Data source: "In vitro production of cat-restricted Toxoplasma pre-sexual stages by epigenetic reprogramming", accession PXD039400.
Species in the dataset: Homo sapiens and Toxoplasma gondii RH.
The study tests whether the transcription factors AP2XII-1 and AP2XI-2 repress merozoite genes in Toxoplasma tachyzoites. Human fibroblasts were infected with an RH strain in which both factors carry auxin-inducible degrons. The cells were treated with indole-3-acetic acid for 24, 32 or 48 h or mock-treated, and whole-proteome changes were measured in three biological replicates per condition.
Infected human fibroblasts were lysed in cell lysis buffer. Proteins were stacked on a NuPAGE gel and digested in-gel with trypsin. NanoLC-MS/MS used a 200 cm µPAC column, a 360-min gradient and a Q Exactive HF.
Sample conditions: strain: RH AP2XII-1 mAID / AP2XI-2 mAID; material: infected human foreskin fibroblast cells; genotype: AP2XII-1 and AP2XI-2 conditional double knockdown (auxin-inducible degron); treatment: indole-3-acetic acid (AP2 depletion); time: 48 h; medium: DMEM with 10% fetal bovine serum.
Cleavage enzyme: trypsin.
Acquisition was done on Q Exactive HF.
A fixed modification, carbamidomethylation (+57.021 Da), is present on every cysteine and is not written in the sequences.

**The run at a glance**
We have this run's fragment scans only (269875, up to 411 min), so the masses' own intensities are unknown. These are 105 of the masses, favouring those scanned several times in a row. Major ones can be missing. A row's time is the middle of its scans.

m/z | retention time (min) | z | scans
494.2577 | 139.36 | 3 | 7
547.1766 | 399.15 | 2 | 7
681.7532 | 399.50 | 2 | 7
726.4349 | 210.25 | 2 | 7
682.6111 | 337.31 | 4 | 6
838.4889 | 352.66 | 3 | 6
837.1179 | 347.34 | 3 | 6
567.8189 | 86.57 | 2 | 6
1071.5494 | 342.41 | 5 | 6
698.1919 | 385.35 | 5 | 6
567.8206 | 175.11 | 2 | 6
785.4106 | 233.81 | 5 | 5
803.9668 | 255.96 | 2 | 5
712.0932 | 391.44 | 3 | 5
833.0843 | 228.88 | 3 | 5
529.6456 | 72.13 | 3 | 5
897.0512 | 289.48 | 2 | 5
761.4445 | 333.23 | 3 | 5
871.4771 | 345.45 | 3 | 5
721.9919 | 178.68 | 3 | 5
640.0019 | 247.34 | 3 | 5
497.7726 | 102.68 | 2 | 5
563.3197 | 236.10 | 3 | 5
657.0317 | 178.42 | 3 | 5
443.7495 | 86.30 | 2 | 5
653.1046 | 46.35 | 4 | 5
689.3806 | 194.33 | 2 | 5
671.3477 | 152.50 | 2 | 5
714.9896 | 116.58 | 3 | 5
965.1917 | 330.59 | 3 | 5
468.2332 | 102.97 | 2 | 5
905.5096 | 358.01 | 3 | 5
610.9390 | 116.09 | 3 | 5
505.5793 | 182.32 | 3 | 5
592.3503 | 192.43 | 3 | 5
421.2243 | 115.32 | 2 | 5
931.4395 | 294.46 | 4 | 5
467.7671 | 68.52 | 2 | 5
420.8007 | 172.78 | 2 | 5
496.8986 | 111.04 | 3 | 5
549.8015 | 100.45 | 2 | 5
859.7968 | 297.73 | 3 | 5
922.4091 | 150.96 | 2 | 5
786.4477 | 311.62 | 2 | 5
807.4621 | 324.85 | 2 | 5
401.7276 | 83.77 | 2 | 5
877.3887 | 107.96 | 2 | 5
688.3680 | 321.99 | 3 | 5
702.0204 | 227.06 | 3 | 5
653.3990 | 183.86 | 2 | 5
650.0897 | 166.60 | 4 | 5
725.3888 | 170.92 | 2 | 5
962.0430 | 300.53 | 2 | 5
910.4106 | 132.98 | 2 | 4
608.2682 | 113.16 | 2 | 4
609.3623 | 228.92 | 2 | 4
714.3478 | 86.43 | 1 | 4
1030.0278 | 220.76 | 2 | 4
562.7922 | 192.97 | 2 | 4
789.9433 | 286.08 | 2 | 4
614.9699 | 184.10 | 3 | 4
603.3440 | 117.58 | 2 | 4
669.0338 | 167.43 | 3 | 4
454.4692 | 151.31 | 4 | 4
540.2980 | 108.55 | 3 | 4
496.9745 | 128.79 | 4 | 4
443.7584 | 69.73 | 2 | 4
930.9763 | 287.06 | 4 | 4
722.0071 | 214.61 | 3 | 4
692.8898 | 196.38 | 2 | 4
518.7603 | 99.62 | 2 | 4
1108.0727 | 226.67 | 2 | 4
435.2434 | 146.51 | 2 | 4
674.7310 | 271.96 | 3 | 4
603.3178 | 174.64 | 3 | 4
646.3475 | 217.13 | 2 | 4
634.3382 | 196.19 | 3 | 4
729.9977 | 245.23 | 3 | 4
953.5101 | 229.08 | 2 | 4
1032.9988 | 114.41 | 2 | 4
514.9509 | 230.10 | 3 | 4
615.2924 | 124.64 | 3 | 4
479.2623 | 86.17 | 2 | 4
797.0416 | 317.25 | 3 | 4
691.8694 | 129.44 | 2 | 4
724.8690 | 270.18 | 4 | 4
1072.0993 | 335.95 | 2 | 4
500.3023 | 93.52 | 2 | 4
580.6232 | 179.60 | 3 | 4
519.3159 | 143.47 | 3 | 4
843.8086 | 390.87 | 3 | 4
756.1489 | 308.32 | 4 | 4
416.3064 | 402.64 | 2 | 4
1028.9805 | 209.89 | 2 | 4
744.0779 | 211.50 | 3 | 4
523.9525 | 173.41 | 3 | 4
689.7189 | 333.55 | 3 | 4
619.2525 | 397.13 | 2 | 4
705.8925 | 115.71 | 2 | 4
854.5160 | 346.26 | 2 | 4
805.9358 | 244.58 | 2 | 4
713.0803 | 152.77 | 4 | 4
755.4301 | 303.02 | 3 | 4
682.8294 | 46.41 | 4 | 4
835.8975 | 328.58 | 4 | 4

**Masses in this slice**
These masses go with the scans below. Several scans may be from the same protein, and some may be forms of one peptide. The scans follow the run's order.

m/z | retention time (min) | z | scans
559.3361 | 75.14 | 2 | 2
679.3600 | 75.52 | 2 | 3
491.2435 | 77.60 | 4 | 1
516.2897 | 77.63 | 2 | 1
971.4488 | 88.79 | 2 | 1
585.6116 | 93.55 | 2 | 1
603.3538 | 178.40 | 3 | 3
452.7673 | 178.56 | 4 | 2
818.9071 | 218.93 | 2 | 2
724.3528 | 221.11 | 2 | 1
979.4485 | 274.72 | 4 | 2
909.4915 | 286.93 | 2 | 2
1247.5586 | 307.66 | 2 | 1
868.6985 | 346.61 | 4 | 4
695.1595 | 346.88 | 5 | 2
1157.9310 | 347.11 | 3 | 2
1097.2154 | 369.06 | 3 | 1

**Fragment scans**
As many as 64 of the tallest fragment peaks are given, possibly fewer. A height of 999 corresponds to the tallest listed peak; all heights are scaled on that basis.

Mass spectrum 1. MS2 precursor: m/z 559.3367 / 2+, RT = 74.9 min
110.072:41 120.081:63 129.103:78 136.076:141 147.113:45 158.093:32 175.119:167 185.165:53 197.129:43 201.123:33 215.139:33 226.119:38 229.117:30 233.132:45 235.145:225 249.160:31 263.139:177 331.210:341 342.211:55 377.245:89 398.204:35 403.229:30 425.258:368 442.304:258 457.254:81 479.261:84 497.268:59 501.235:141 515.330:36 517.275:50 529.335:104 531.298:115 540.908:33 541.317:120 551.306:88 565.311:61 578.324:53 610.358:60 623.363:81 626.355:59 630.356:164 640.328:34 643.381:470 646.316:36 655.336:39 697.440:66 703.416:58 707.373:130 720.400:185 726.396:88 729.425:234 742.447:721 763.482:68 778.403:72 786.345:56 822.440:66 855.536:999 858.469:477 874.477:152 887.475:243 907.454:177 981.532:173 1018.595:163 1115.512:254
Best hit: VYLVNSPVVK
Confidence: 99%
Protein: isoleucine--tRNA ligase (TGRH88_023010, A0A7J6KGE0, Toxoplasma gondii)
Explained peaks:
  147.113 y1+ +K
  442.304 y4+ +PVV
  529.335 y5+ +S
  643.381 y6+ +N
  742.447 y7+ +V
  855.536 y8+ +L
  1018.595 y9+ +Y
  263.139 b2+ +VY
  129.103 y1-H2O+
  626.355 y6-NH3+
  235.145 a2+
  398.204 int. VNSP
  136.076 immonium Y

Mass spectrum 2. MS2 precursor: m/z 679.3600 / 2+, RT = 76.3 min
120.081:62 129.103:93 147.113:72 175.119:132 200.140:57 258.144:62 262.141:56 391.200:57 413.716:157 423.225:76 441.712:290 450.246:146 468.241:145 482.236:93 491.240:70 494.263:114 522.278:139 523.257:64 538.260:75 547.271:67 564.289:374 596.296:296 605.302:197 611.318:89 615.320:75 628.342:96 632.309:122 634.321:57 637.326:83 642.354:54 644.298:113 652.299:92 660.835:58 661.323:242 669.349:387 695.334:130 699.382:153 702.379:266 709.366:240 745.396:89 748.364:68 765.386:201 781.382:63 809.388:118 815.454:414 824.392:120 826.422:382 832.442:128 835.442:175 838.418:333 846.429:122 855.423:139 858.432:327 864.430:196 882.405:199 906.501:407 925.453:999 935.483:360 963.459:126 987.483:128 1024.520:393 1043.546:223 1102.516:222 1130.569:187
Best hit: NLSHAELVAFEK
Confidence: 99%
Protein: isoleucine--tRNA ligase (TGRH88_023010, A0A7J6KGE0, Toxoplasma gondii)
Explained peaks:
  147.113 y1+ +K
  423.225 y3+ +FE
  494.263 y4+ +A
  835.442 y7+ +ELV
  906.501 y8+ +A
  1043.546 y9+ +H
  522.278 y9++
  1130.569 y10+ +S
  523.257 b5+
  652.299 b6+ +E
  765.386 b7+ +L
  935.483 b9+ +VA
  129.103 y1-H2O+
  258.144 y2-H2O+
  748.364 b7-NH3+
  200.140 a2+
  120.081 immonium F

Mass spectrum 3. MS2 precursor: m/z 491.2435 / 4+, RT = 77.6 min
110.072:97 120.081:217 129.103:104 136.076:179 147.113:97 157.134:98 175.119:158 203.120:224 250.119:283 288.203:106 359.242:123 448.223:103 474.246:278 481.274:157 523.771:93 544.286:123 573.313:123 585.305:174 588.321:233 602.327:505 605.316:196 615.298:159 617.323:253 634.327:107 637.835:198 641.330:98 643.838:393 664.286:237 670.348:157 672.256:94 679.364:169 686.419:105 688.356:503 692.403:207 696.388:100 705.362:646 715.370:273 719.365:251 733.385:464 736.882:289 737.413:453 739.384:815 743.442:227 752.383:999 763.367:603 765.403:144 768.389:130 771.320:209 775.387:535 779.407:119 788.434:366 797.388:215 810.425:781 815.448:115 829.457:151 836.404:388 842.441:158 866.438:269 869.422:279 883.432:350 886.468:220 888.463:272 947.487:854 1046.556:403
Best hit: NYPDPTEVVHAHGADALR
Confidence: 99%
Protein: isoleucine--tRNA ligase (TGRH88_023010, A0A7J6KGE0, Toxoplasma gondii)
Explained peaks:
  175.119 y1+ +R
  288.203 y2+ +L
  359.242 y3+ +A
  602.327 y6+ +GAD
  739.384 y7+ +H
  810.425 y8+ +A
  947.487 y9+ +H
  474.246 y9++
  1046.556 y10+ +V
  523.771 y10++
  573.313 y11++ +V
  637.835 y12++ +E
  688.356 y13++ +T
  736.882 y14++ +P
  585.305 y6-NH3+
  679.364 y13-H2O++
  250.119 a2+
  110.072 immonium H
  136.076 immonium Y

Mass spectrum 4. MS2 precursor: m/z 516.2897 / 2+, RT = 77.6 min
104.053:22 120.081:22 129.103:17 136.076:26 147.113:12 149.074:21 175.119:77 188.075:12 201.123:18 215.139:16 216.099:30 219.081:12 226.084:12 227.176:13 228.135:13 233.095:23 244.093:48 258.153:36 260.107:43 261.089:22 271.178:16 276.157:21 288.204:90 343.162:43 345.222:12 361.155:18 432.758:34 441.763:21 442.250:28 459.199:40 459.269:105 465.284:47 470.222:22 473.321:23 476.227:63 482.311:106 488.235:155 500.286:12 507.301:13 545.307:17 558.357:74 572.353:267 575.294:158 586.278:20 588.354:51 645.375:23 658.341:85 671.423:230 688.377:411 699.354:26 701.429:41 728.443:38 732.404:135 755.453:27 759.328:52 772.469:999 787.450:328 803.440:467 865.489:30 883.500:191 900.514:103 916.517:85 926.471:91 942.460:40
Best hit: MQTVINLGR
Confidence: 98%
Protein: isoleucine--tRNA ligase (TGRH88_023010, A0A7J6KGE0, Toxoplasma gondii)
Explained peaks:
  175.119 y1+ +R
  345.222 y3+ +LG
  459.269 y4+ +N
  572.353 y5+ +I
  671.423 y6+ +V
  772.469 y7+ +T
  260.107 b2+ +MQ
  361.155 b3+ +T
  883.500 y8-NH3+
  441.763 y8-H2O++
  442.250 y8-NH3++
  201.123 int. TV
  228.135 int. IN
  104.053 immonium M
Likely interfering peptide: NEVIVWDR, charge 2, m/z 515.77; its peaks: b2+ 244.093, b3+ 343.162, y3+ 476.227, y4+ 575.294, y5+ 688.377, y6+ 787.450

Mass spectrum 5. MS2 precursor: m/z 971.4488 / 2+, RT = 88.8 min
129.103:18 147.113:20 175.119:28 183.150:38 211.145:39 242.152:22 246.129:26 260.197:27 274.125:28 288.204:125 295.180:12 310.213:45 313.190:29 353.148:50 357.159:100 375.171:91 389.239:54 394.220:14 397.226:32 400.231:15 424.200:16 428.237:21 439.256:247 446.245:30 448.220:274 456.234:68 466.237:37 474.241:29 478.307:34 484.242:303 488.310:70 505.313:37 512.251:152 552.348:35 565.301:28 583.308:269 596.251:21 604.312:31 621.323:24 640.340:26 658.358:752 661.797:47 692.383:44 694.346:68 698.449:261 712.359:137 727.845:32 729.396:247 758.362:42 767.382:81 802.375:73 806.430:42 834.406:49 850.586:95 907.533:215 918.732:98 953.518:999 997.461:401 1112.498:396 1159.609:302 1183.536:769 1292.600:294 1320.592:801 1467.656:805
Best hit: CLTVFHADTEYNSDIR via the M+1 peak
Confidence: 99%
Protein: isoleucine--tRNA ligase (TGRH88_023010, A0A7J6KGE0, Toxoplasma gondii)
Explained peaks:
  175.119 y1+ +R
  288.204 y2+ +I
  604.312 y5+ +NSD
  767.382 y6+ +Y
  997.461 y8+ +TE
  1112.498 y9+ +D
  1183.536 y10+ +A
  1320.592 y11+ +H
  1467.656 y12+ +F
  834.406 y14++ +TV
  274.125 b2+ +CL
  375.171 b3+ +T
  474.241 b4+ +V
  758.362 b6+ +FH
  357.159 b3-H2O+
  456.234 b4-H2O+
  246.129 a2+
  446.245 a4+

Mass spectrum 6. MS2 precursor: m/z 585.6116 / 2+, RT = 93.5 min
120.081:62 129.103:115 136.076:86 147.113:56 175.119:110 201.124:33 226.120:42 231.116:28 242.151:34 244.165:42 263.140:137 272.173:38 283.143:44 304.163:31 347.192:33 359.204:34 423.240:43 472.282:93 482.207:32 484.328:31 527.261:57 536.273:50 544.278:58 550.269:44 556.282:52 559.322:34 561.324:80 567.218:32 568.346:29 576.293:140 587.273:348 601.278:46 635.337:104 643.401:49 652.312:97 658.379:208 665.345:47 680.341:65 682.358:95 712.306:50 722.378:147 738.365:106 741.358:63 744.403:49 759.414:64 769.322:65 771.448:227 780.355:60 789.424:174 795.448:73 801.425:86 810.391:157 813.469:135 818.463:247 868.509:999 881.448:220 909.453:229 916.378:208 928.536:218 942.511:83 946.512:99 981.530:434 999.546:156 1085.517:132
Best hit: no reliable match

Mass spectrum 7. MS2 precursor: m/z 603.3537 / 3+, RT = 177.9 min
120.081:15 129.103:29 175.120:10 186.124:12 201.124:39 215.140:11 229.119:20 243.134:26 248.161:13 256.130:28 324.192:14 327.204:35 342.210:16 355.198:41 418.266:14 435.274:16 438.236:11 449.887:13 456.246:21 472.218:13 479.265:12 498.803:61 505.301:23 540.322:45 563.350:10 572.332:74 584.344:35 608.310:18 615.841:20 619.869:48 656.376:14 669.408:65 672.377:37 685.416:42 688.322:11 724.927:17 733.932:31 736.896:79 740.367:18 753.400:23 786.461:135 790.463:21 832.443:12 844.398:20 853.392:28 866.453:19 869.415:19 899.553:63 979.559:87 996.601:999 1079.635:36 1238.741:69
Best hit: EVLEVGGKPLTIHFLR
Confidence: 99%
Protein: isoleucine--tRNA ligase (TGRH88_023010, A0A7J6KGE0, Toxoplasma gondii)
Explained peaks:
  175.120 y1+ +R
  435.274 y3+ +FL
  572.332 y4+ +H
  685.416 y5+ +I
  786.461 y6+ +T
  899.553 y7+ +L
  996.601 y8+ +P
  498.803 y8++
  1238.741 y11+ +GGK
  619.869 y11++
  669.408 y12++ +V
  733.932 y13++ +E
  790.463 y14++ +L
  229.119 b2+ +EV
  724.927 y13-H2O++
  324.192 b3-H2O+
  201.124 a2+
  186.124 int. GK
  215.140 int. LT
  243.134 int. LE
  120.081 immonium F

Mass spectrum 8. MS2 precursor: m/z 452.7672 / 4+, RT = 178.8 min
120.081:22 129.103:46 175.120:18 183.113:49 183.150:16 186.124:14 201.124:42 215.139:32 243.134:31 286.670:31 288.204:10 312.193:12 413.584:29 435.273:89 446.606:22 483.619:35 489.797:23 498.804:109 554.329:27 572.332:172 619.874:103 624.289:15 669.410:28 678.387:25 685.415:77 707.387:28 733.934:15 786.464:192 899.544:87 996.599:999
The same neutral mass as scan 7, at another charge. Recurring here: scan 7's y5+, y6+, y7+, y8+, y8++, y11++, y12++ and y13++.
Best hit: EVLEVGGKPLTIHFLR
Confidence: 99%
Protein: isoleucine--tRNA ligase (TGRH88_023010, A0A7J6KGE0, Toxoplasma gondii)
Explained peaks:
  175.120 y1+ +R
  288.204 y2+ +L
  435.273 y3+ +F
  572.332 y4+ +H
  286.670 y4++
  685.415 y5+ +I
  786.464 y6+ +T
  899.544 y7+ +L
  996.599 y8+ +P
  498.804 y8++
  619.874 y11++ +GGK
  413.584 y11+++
  669.410 y12++ +V
  446.606 y12+++
  733.934 y13++ +E
  489.797 y8-H2O++
  678.387 b13-H2O++
  201.124 a2+
  186.124 int. GK
  215.139 int. LT
  243.134 int. LE
  312.193 int. PLT
  120.081 immonium F

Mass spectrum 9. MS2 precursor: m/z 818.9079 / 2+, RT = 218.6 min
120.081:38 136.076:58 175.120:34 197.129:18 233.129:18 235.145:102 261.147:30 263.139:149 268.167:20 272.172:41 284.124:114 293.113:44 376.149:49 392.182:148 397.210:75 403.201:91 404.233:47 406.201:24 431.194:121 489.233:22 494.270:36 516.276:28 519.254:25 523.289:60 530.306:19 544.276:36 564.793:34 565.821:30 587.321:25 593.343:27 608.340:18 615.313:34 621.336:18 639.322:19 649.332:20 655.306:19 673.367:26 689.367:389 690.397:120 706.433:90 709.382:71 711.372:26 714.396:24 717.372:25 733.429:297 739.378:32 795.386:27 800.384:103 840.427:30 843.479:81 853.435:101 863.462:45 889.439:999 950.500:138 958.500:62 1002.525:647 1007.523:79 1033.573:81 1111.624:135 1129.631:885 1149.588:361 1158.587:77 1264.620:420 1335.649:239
Best hit: GFPADFIAEGLDQTR
Confidence: 99%
Protein: isoleucine--tRNA ligase (TGRH88_023010, A0A7J6KGE0, Toxoplasma gondii)
Explained peaks:
  175.120 y1+ +R
  519.254 y4+ +DQT
  689.367 y6+ +GL
  889.439 y8+ +AE
  1002.525 y9+ +I
  1149.588 y10+ +F
  1264.620 y11+ +D
  1335.649 y12+ +A
  615.313 y5-NH3+
  800.384 y7-H2O+
  284.124 int. PAD
  431.194 int. FPAD
  544.276 int. PADFI
  120.081 immonium F

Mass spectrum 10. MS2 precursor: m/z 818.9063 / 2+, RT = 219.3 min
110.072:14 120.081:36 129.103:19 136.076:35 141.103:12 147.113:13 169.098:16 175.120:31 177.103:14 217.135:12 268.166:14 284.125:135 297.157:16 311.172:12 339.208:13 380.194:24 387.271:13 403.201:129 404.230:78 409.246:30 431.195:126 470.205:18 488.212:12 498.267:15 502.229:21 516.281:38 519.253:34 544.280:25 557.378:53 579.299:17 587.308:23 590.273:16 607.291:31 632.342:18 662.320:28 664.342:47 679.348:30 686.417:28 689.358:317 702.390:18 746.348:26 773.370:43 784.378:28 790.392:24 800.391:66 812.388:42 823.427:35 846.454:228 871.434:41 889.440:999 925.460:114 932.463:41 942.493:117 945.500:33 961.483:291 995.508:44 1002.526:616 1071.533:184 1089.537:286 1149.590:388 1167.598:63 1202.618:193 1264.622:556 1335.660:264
The same precursor as scan 9. The peaks in common include scan 9's y1+, y4+, y6+, y8+, y9+, y10+, y11+ and y12+.
Best hit: GFPADFIAEGLDQTR
Confidence: 99%
Protein: isoleucine--tRNA ligase (TGRH88_023010, A0A7J6KGE0, Toxoplasma gondii)
Explained peaks:
  175.120 y1+ +R
  404.230 y3+ +QT
  519.253 y4+ +D
  632.342 y5+ +L
  689.358 y6+ +G
  889.440 y8+ +AE
  1002.526 y9+ +I
  1149.590 y10+ +F
  1264.622 y11+ +D
  1335.660 y12+ +A
  790.392 y14++ +FP
  488.212 b5+
  502.229 y4-NH3+
  800.391 y7-H2O+
  871.434 y8-H2O+
  470.205 b5-H2O+
  177.103 a2+
  141.103 int. PA-CO
  169.098 int. PA
  284.125 int. PAD
  431.195 int. FPAD
  544.280 int. PADFI
  120.081 immonium F
Likely interfering peptide: QNLSKEELIAELQDCEGLIVR, charge 3, m/z 819.76; its peaks: y3+ 387.271, y5+ 557.378, y7+ 846.454, b8+ 942.493, y8+ 961.483, y9+ 1089.537, y10+ 1202.618

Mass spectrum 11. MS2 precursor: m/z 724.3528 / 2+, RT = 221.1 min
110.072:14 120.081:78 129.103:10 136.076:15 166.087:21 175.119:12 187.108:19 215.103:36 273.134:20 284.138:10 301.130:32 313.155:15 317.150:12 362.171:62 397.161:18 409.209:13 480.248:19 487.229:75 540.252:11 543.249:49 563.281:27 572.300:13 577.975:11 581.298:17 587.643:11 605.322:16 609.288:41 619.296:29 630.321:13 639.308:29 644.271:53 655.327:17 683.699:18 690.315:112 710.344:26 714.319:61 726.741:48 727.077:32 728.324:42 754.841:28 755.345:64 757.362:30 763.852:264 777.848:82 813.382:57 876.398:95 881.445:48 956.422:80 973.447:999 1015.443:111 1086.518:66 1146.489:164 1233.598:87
Best hit: DVFLPWFHACR
Confidence: 99%
Protein: isoleucine--tRNA ligase (TGRH88_023010, A0A7J6KGE0, Toxoplasma gondii)
Explained peaks:
  175.119 y1+ +R
  543.249 y4+ +HAC
  690.315 y5+ +F
  876.398 y6+ +W
  973.447 y7+ +P
  487.229 y7++
  1086.518 y8+ +L
  1233.598 y9+ +F
  215.103 b2+ +DV
  362.171 b3+ +F
  572.300 b5+ +LP
  956.422 y7-NH3+
  187.108 a2+
  284.138 int. PW
  639.308 int. PWFHA
  110.072 immonium H
  120.081 immonium F

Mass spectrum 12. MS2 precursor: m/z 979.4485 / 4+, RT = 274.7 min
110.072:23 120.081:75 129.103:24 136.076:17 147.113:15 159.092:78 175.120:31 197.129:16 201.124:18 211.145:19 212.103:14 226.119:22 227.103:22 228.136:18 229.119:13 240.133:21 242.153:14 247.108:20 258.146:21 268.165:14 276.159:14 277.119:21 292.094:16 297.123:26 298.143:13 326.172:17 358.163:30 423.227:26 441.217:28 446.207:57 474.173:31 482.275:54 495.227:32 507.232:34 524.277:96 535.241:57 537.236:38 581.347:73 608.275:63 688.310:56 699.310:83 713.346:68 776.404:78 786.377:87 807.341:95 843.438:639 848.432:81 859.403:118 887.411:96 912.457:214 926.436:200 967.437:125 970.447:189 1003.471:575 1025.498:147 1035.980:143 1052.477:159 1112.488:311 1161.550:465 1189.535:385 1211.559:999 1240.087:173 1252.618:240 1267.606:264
Best hit: RVPEVFDCWFESGSM[Oxidation]PYGQIHYPFENAETFEK via the M+2 peak
Confidence: 65%
Alternative assignments: RVPEVFDCWFESGSM[Oxidation]PYGQ[Deamidated]IHYPFENAETFEK via the M+1 peak (20%)
A deamidated peptide is hard to tell from a heavier isotope of the unmodified one.
Protein: isoleucine--tRNA ligase (TGRH88_023010, A0A7J6KGE0, Toxoplasma gondii)
Explained peaks (top candidate):
  147.113 y1+ +K
  276.159 y2+ +E
  423.227 y3+ +F
  524.277 y4+ +T
  967.437 y8+
  1211.559 y10+ +PF
  482.275 b4+
  581.347 b5+ +V
  843.438 b7+ +FD
  1003.471 b8+ +C
  1189.535 b9+ +W
  129.103 y1-H2O+
  258.146 y2-H2O+
  1161.550 a9+
  197.129 int. VP
  201.124 int. EV-CO
  227.103 int. PE
  229.119 int. EV
  242.153 int. QI
  277.119 int. FE
  326.172 int. VPE
  446.207 int. PYGQ
  537.236 int. YPFE
  110.072 immonium H
  120.081 immonium F
  136.076 immonium Y
  159.092 immonium W

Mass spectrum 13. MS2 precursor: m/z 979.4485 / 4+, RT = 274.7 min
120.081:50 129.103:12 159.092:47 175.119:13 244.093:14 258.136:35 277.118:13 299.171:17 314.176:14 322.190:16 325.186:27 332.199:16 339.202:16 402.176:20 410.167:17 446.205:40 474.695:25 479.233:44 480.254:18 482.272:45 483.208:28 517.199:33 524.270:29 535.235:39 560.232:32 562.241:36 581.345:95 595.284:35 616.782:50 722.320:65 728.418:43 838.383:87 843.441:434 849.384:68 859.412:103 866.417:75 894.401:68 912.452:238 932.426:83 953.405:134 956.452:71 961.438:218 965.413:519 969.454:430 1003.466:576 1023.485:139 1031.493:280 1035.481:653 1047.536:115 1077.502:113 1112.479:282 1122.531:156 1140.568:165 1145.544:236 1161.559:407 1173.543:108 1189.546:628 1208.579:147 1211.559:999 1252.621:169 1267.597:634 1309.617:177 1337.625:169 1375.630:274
Best hit: RVPEVFDCWFESGSM[Oxidation]PYGQIHYPFENAETFEK via the M+2 peak
Confidence: 90%
Protein: isoleucine--tRNA ligase (TGRH88_023010, A0A7J6KGE0, Toxoplasma gondii)
Explained peaks:
  524.270 y4+
  838.383 y7+ +NAE
  1211.559 y10+ +PFE
  1035.481 y17++
  482.272 b4+
  581.345 b5+ +V
  728.418 b6+ +F
  843.441 b7+ +D
  1003.466 b8+ +C
  1189.546 b9+ +W
  595.284 b9++
  129.103 y1-H2O+
  299.171 int. GQI
  446.205 int. PYGQ
  120.081 immonium F
  159.092 immonium W

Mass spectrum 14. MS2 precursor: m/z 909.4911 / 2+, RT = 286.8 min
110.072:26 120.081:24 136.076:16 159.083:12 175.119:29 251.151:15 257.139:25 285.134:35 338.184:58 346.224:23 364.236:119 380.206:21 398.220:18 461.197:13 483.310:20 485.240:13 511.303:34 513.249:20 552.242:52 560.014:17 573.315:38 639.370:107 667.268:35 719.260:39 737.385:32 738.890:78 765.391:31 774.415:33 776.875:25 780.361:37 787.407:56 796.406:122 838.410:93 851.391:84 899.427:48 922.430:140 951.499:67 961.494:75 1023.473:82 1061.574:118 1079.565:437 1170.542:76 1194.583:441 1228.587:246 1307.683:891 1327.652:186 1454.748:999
Best hit: LLHFLDQLTNWYVR
Confidence: 99%
Protein: isoleucine--tRNA ligase (TGRH88_023010, A0A7J6KGE0, Toxoplasma gondii)
Explained peaks:
  175.119 y1+ +R
  737.385 y5+
  838.410 y6+ +T
  951.499 y7+ +L
  1079.565 y8+ +Q
  1194.583 y9+ +D
  1307.683 y10+ +L
  1454.748 y11+ +F
  796.406 y12++ +H
  364.236 b3+ +LLH
  511.303 b4+ +F
  787.407 y12-H2O++
  346.224 b3-H2O+
  483.310 a4+
  251.151 int. LH
  257.139 int. HF-CO
  285.134 int. HF
  398.220 int. LHF
  513.249 int. HFLD
  110.072 immonium H
  120.081 immonium F
  136.076 immonium Y
Likely interfering peptide: LATALVAAM[Oxidation]QEGDAEAFTAALDDFDR, charge 3, m/z 910.10; its peaks: y4+ 552.242, y5+ 667.268, y7+ 851.391, y8+ 922.430, y9+ 1023.473, y10+ 1170.542

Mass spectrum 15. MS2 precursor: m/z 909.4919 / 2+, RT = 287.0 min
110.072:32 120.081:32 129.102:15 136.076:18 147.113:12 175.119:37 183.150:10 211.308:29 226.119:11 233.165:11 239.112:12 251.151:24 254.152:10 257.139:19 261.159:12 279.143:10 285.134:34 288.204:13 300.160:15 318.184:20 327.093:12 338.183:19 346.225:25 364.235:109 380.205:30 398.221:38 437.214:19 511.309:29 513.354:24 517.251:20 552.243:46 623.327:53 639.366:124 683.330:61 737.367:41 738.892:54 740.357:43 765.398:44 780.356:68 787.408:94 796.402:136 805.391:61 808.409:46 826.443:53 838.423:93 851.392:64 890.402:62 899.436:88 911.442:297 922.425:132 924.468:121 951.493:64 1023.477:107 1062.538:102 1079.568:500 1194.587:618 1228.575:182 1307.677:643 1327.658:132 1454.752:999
Same precursor as scan 14 and at about the same time. Shared peaks include that scan's y1+, y6+, y7+, y8+, y9+, y10+, y11+ and y12++.
Best hit: LLHFLDQLTNWYVR
Confidence: 99%
Protein: isoleucine--tRNA ligase (TGRH88_023010, A0A7J6KGE0, Toxoplasma gondii)
Explained peaks:
  175.119 y1+ +R
  623.327 y4+ +WYV
  737.367 y5+ +N
  838.423 y6+ +T
  951.493 y7+ +L
  1079.568 y8+ +Q
  1194.587 y9+ +D
  1307.677 y10+ +L
  1454.752 y11+ +F
  796.402 y12++ +H
  364.235 b3+ +LLH
  511.309 b4+ +F
  1062.538 y8-NH3+
  787.408 y12-H2O++
  346.225 b3-H2O+
  233.165 int. FL-CO
  251.151 int. LH
  257.139 int. HF-CO
  261.159 int. FL
  285.134 int. HF
  398.221 int. LHF
  110.072 immonium H
  120.081 immonium F
  136.076 immonium Y
Likely interfering peptide: LATALVAAM[Oxidation]QEGDAEAFTAALDDFDR, charge 3, m/z 910.10; its peaks: y3+ 437.214, y4+ 552.243, y6+ 780.356, y7+ 851.392, y8+ 922.425, y9+ 1023.477

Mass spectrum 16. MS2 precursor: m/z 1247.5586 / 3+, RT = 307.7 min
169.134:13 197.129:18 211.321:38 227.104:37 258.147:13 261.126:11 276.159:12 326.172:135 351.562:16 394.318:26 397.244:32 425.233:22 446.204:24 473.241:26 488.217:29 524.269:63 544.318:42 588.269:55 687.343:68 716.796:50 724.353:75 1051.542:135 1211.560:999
Best hit: VPEVFDCWFESGSMPYGQIHYPFENAETFEK
Confidence: 90%
Protein: isoleucine--tRNA ligase (TGRH88_023010, A0A7J6KGE0, Toxoplasma gondii)
Explained peaks:
  276.159 y2+ +EK
  524.269 y4+ +TF
  724.353 y6+ +AE
  1211.560 y10+
  197.129 b2+ +VP
  326.172 b3+ +E
  425.233 b4+ +V
  687.343 b6+ +FD
  258.147 y2-H2O+
  169.134 a2+
  397.244 a4+
  227.104 int. PE
  261.126 int. PY
  446.204 int. PYGQ
  473.241 int. PEVF
  488.217 int. PFEN
  588.269 int. PEVFD

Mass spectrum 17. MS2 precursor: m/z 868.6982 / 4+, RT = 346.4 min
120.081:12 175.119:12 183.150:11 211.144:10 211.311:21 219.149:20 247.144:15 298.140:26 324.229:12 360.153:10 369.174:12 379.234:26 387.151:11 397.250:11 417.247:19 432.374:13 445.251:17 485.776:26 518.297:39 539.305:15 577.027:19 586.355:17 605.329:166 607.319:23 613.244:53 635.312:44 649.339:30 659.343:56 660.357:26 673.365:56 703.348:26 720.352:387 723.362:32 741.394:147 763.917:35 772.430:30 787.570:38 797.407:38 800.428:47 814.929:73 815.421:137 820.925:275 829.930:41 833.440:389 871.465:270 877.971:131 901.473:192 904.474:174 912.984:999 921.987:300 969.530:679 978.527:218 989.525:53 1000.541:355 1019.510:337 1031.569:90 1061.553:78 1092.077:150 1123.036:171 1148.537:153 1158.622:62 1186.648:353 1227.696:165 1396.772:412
Best hit: ALPESHPLLAESVHFLTIPEAAEDALDSTIER
Confidence: 99%
Protein: isoleucine--tRNA ligase (TGRH88_023010, A0A7J6KGE0, Toxoplasma gondii)
Explained peaks:
  175.119 y1+ +R
  417.247 y3+ +IE
  518.297 y4+ +T
  605.329 y5+ +S
  720.352 y6+ +D
  833.440 y7+ +L
  904.474 y8+ +A
  1019.510 y9+ +D
  1148.537 y10+ +E
  635.312 b6+
  1158.622 b11+
  741.394 b14++ +SVH
  814.929 b15++ +F
  871.465 b16++ +L
  921.987 b17++ +T
  978.527 b18++ +I
  815.421 y7-H2O+
  912.984 b17-H2O++
  969.530 b18-H2O++
  607.319 a6+
  183.150 int. LP-CO
  211.144 int. LP
  298.140 int. PEA
  324.229 int. PLL
  387.151 int. AAED
  613.244 int. PEAAED
  120.081 immonium F
Likely interfering peptide: LLLPLSVVEVVEAQAR, charge 2, m/z 868.52; its peaks: y4+ 445.251, y6+ 673.365, y7+ 772.430, y8+ 901.473, y9+ 1000.541, y11+ 1186.648

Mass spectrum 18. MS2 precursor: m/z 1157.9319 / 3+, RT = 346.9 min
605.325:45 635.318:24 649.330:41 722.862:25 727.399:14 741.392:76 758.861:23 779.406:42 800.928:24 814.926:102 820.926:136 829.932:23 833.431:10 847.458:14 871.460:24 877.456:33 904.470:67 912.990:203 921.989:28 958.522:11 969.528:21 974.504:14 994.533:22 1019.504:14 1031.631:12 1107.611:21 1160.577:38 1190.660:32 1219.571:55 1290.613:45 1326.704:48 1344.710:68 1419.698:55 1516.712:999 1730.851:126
The same neutral mass as scan 17, in a different charge state and at about the same time. Shared peaks include that scan's b14++, b15++, b16++, b17++, y5+, y7+, y8+ and y9+.
Best hit: ALPESHPLLAESVHFLTIPEAAEDALDSTIER
Confidence: 90%
Protein: isoleucine--tRNA ligase (TGRH88_023010, A0A7J6KGE0, Toxoplasma gondii)
Explained peaks:
  605.325 y5+
  833.431 y7+ +LD
  904.470 y8+ +A
  1019.504 y9+ +D
  1219.571 y11+ +AE
  1290.613 y12+ +A
  1516.712 y14+ +PE
  758.861 y14++
  1730.851 y16+ +TI
  635.318 b6+
  958.522 b9+ +PLL
  1344.710 b13+
  741.392 b14++ +H
  814.926 b15++ +F
  871.460 b16++ +L
  921.989 b17++ +T
  1326.704 b13-H2O+
  912.990 b17-H2O++
  969.528 b18-H2O++

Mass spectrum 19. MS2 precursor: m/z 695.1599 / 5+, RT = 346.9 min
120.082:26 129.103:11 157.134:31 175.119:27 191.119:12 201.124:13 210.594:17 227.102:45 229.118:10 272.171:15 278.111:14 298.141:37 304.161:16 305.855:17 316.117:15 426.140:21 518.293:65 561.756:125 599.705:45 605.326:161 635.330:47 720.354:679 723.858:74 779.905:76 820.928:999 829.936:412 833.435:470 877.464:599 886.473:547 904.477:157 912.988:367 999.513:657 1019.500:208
Same neutral mass as scan 17, at another charge. The peaks in common include that scan's y1+, y4+, y5+, y6+, y7+, y8+ and y9+.
Best hit: ALPESHPLLAESVHFLTIPEAAEDALDSTIER
Confidence: 90%
Protein: isoleucine--tRNA ligase (TGRH88_023010, A0A7J6KGE0, Toxoplasma gondii)
Explained peaks:
  175.119 y1+ +R
  304.161 y2+ +E
  518.293 y4+ +TI
  605.326 y5+ +S
  720.354 y6+ +D
  833.435 y7+ +L
  904.477 y8+ +A
  1019.500 y9+ +D
  912.988 b17-H2O++
  157.134 a2+
  201.124 int. LD-CO
  227.102 int. PE
  229.118 int. LD
  298.141 int. PEA
  316.117 int. AED
  120.082 immonium F

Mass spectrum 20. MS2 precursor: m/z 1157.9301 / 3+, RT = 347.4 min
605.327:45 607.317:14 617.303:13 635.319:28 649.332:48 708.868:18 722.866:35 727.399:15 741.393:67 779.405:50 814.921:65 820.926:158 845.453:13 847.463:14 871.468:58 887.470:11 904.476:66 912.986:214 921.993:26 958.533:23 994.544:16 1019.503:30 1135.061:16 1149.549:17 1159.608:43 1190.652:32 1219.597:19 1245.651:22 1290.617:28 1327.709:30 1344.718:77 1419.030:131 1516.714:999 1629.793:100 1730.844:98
Same neutral mass as scan 17, at another charge. Recurring here: that scan's b6+, b14++, b15++, b16++, b17++, y5+, y8+ and y9+.
Best hit: ALPESHPLLAESVHFLTIPEAAEDALDSTIER
Confidence: 90%
Protein: isoleucine--tRNA ligase (TGRH88_023010, A0A7J6KGE0, Toxoplasma gondii)
Explained peaks:
  605.327 y5+
  904.476 y8+ +ALD
  1019.503 y9+ +D
  1290.617 y12+ +AAE
  1516.714 y14+ +PE
  1629.793 y15+ +I
  1730.844 y16+ +T
  635.319 b6+
  845.453 b8+ +PL
  958.533 b9+ +L
  1245.651 b12+ +AES
  1344.718 b13+ +V
  741.393 b14++ +H
  814.921 b15++ +F
  871.468 b16++ +L
  921.993 b17++ +T
  617.303 b6-H2O+
  912.986 b17-H2O++
  607.317 a6+

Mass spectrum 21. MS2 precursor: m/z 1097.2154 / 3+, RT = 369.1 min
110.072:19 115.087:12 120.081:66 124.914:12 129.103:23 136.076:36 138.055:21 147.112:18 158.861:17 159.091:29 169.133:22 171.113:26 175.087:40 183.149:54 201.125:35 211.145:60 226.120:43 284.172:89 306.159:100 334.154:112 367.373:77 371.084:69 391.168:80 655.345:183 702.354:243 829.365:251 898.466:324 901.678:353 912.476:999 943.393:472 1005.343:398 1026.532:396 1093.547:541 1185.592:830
Best hit: FWGTPIPLWTSEDFSQIVCIGSLEELHK
Confidence: 90%
Protein: isoleucine--tRNA ligase (TGRH88_023010, A0A7J6KGE0, Toxoplasma gondii)
Explained peaks:
  147.112 y1+ +K
  284.172 y2+ +H
  655.345 y5+ +EEL
  912.476 y8+ +GSL
  1185.592 y10+ +CI
  334.154 b2+ +FW
  702.354 b6+
  129.103 y1-H2O+
  306.159 a2+
  171.113 int. IG
  183.149 int. PI-CO
  211.145 int. PI
  110.072 immonium H
  120.081 immonium F
  159.091 immonium W

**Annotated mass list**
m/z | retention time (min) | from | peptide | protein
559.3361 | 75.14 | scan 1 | VYLVNSPVVK | isoleucine--tRNA ligase (A0A7J6KGE0)
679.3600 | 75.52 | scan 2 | NLSHAELVAFEK | isoleucine--tRNA ligase (A0A7J6KGE0)
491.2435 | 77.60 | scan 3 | NYPDPTEVVHAHGADALR | isoleucine--tRNA ligase (A0A7J6KGE0)
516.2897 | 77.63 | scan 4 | MQTVINLGR | isoleucine--tRNA ligase (A0A7J6KGE0)
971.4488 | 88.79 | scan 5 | CLTVFHADTEYNSDIR via the M+1 peak | isoleucine--tRNA ligase (A0A7J6KGE0)
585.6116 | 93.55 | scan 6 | no label | -
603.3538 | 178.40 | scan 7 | EVLEVGGKPLTIHFLR | isoleucine--tRNA ligase (A0A7J6KGE0)
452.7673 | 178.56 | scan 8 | EVLEVGGKPLTIHFLR | isoleucine--tRNA ligase (A0A7J6KGE0)
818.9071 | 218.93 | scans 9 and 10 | GFPADFIAEGLDQTR | isoleucine--tRNA ligase (A0A7J6KGE0)
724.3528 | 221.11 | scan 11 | DVFLPWFHACR | isoleucine--tRNA ligase (A0A7J6KGE0)
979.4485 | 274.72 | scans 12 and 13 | RVPEVFDCWFESGSM[Oxidation]PYGQIHYPFENAETFEK via the M+2 peak | isoleucine--tRNA ligase (A0A7J6KGE0)
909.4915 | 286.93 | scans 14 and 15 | LLHFLDQLTNWYVR | isoleucine--tRNA ligase (A0A7J6KGE0)
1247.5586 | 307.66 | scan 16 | VPEVFDCWFESGSMPYGQIHYPFENAETFEK | isoleucine--tRNA ligase (A0A7J6KGE0)
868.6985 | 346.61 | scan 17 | ALPESHPLLAESVHFLTIPEAAEDALDSTIER | isoleucine--tRNA ligase (A0A7J6KGE0)
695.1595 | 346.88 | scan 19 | ALPESHPLLAESVHFLTIPEAAEDALDSTIER | isoleucine--tRNA ligase (A0A7J6KGE0)
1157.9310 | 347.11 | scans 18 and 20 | ALPESHPLLAESVHFLTIPEAAEDALDSTIER | isoleucine--tRNA ligase (A0A7J6KGE0)
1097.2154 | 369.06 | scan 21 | FWGTPIPLWTSEDFSQIVCIGSLEELHK | isoleucine--tRNA ligase (A0A7J6KGE0)

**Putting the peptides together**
- Scans 1, 2, 3, 4, 5, 7, 8, 9, 10, 11, 12, 13, 14, 15, 16, 17, 18, 19, 20 and 21: 13 peptides of isoleucine--tRNA ligase (TGRH88_023010, A0A7J6KGE0, Toxoplasma gondii). These scans cover residues 626-653, 685-731, 773-800, 817-827, 890-903, 954-985, 990-998, 1014-1029, 1081-1092 and 1226-1241 of its 1242 residues.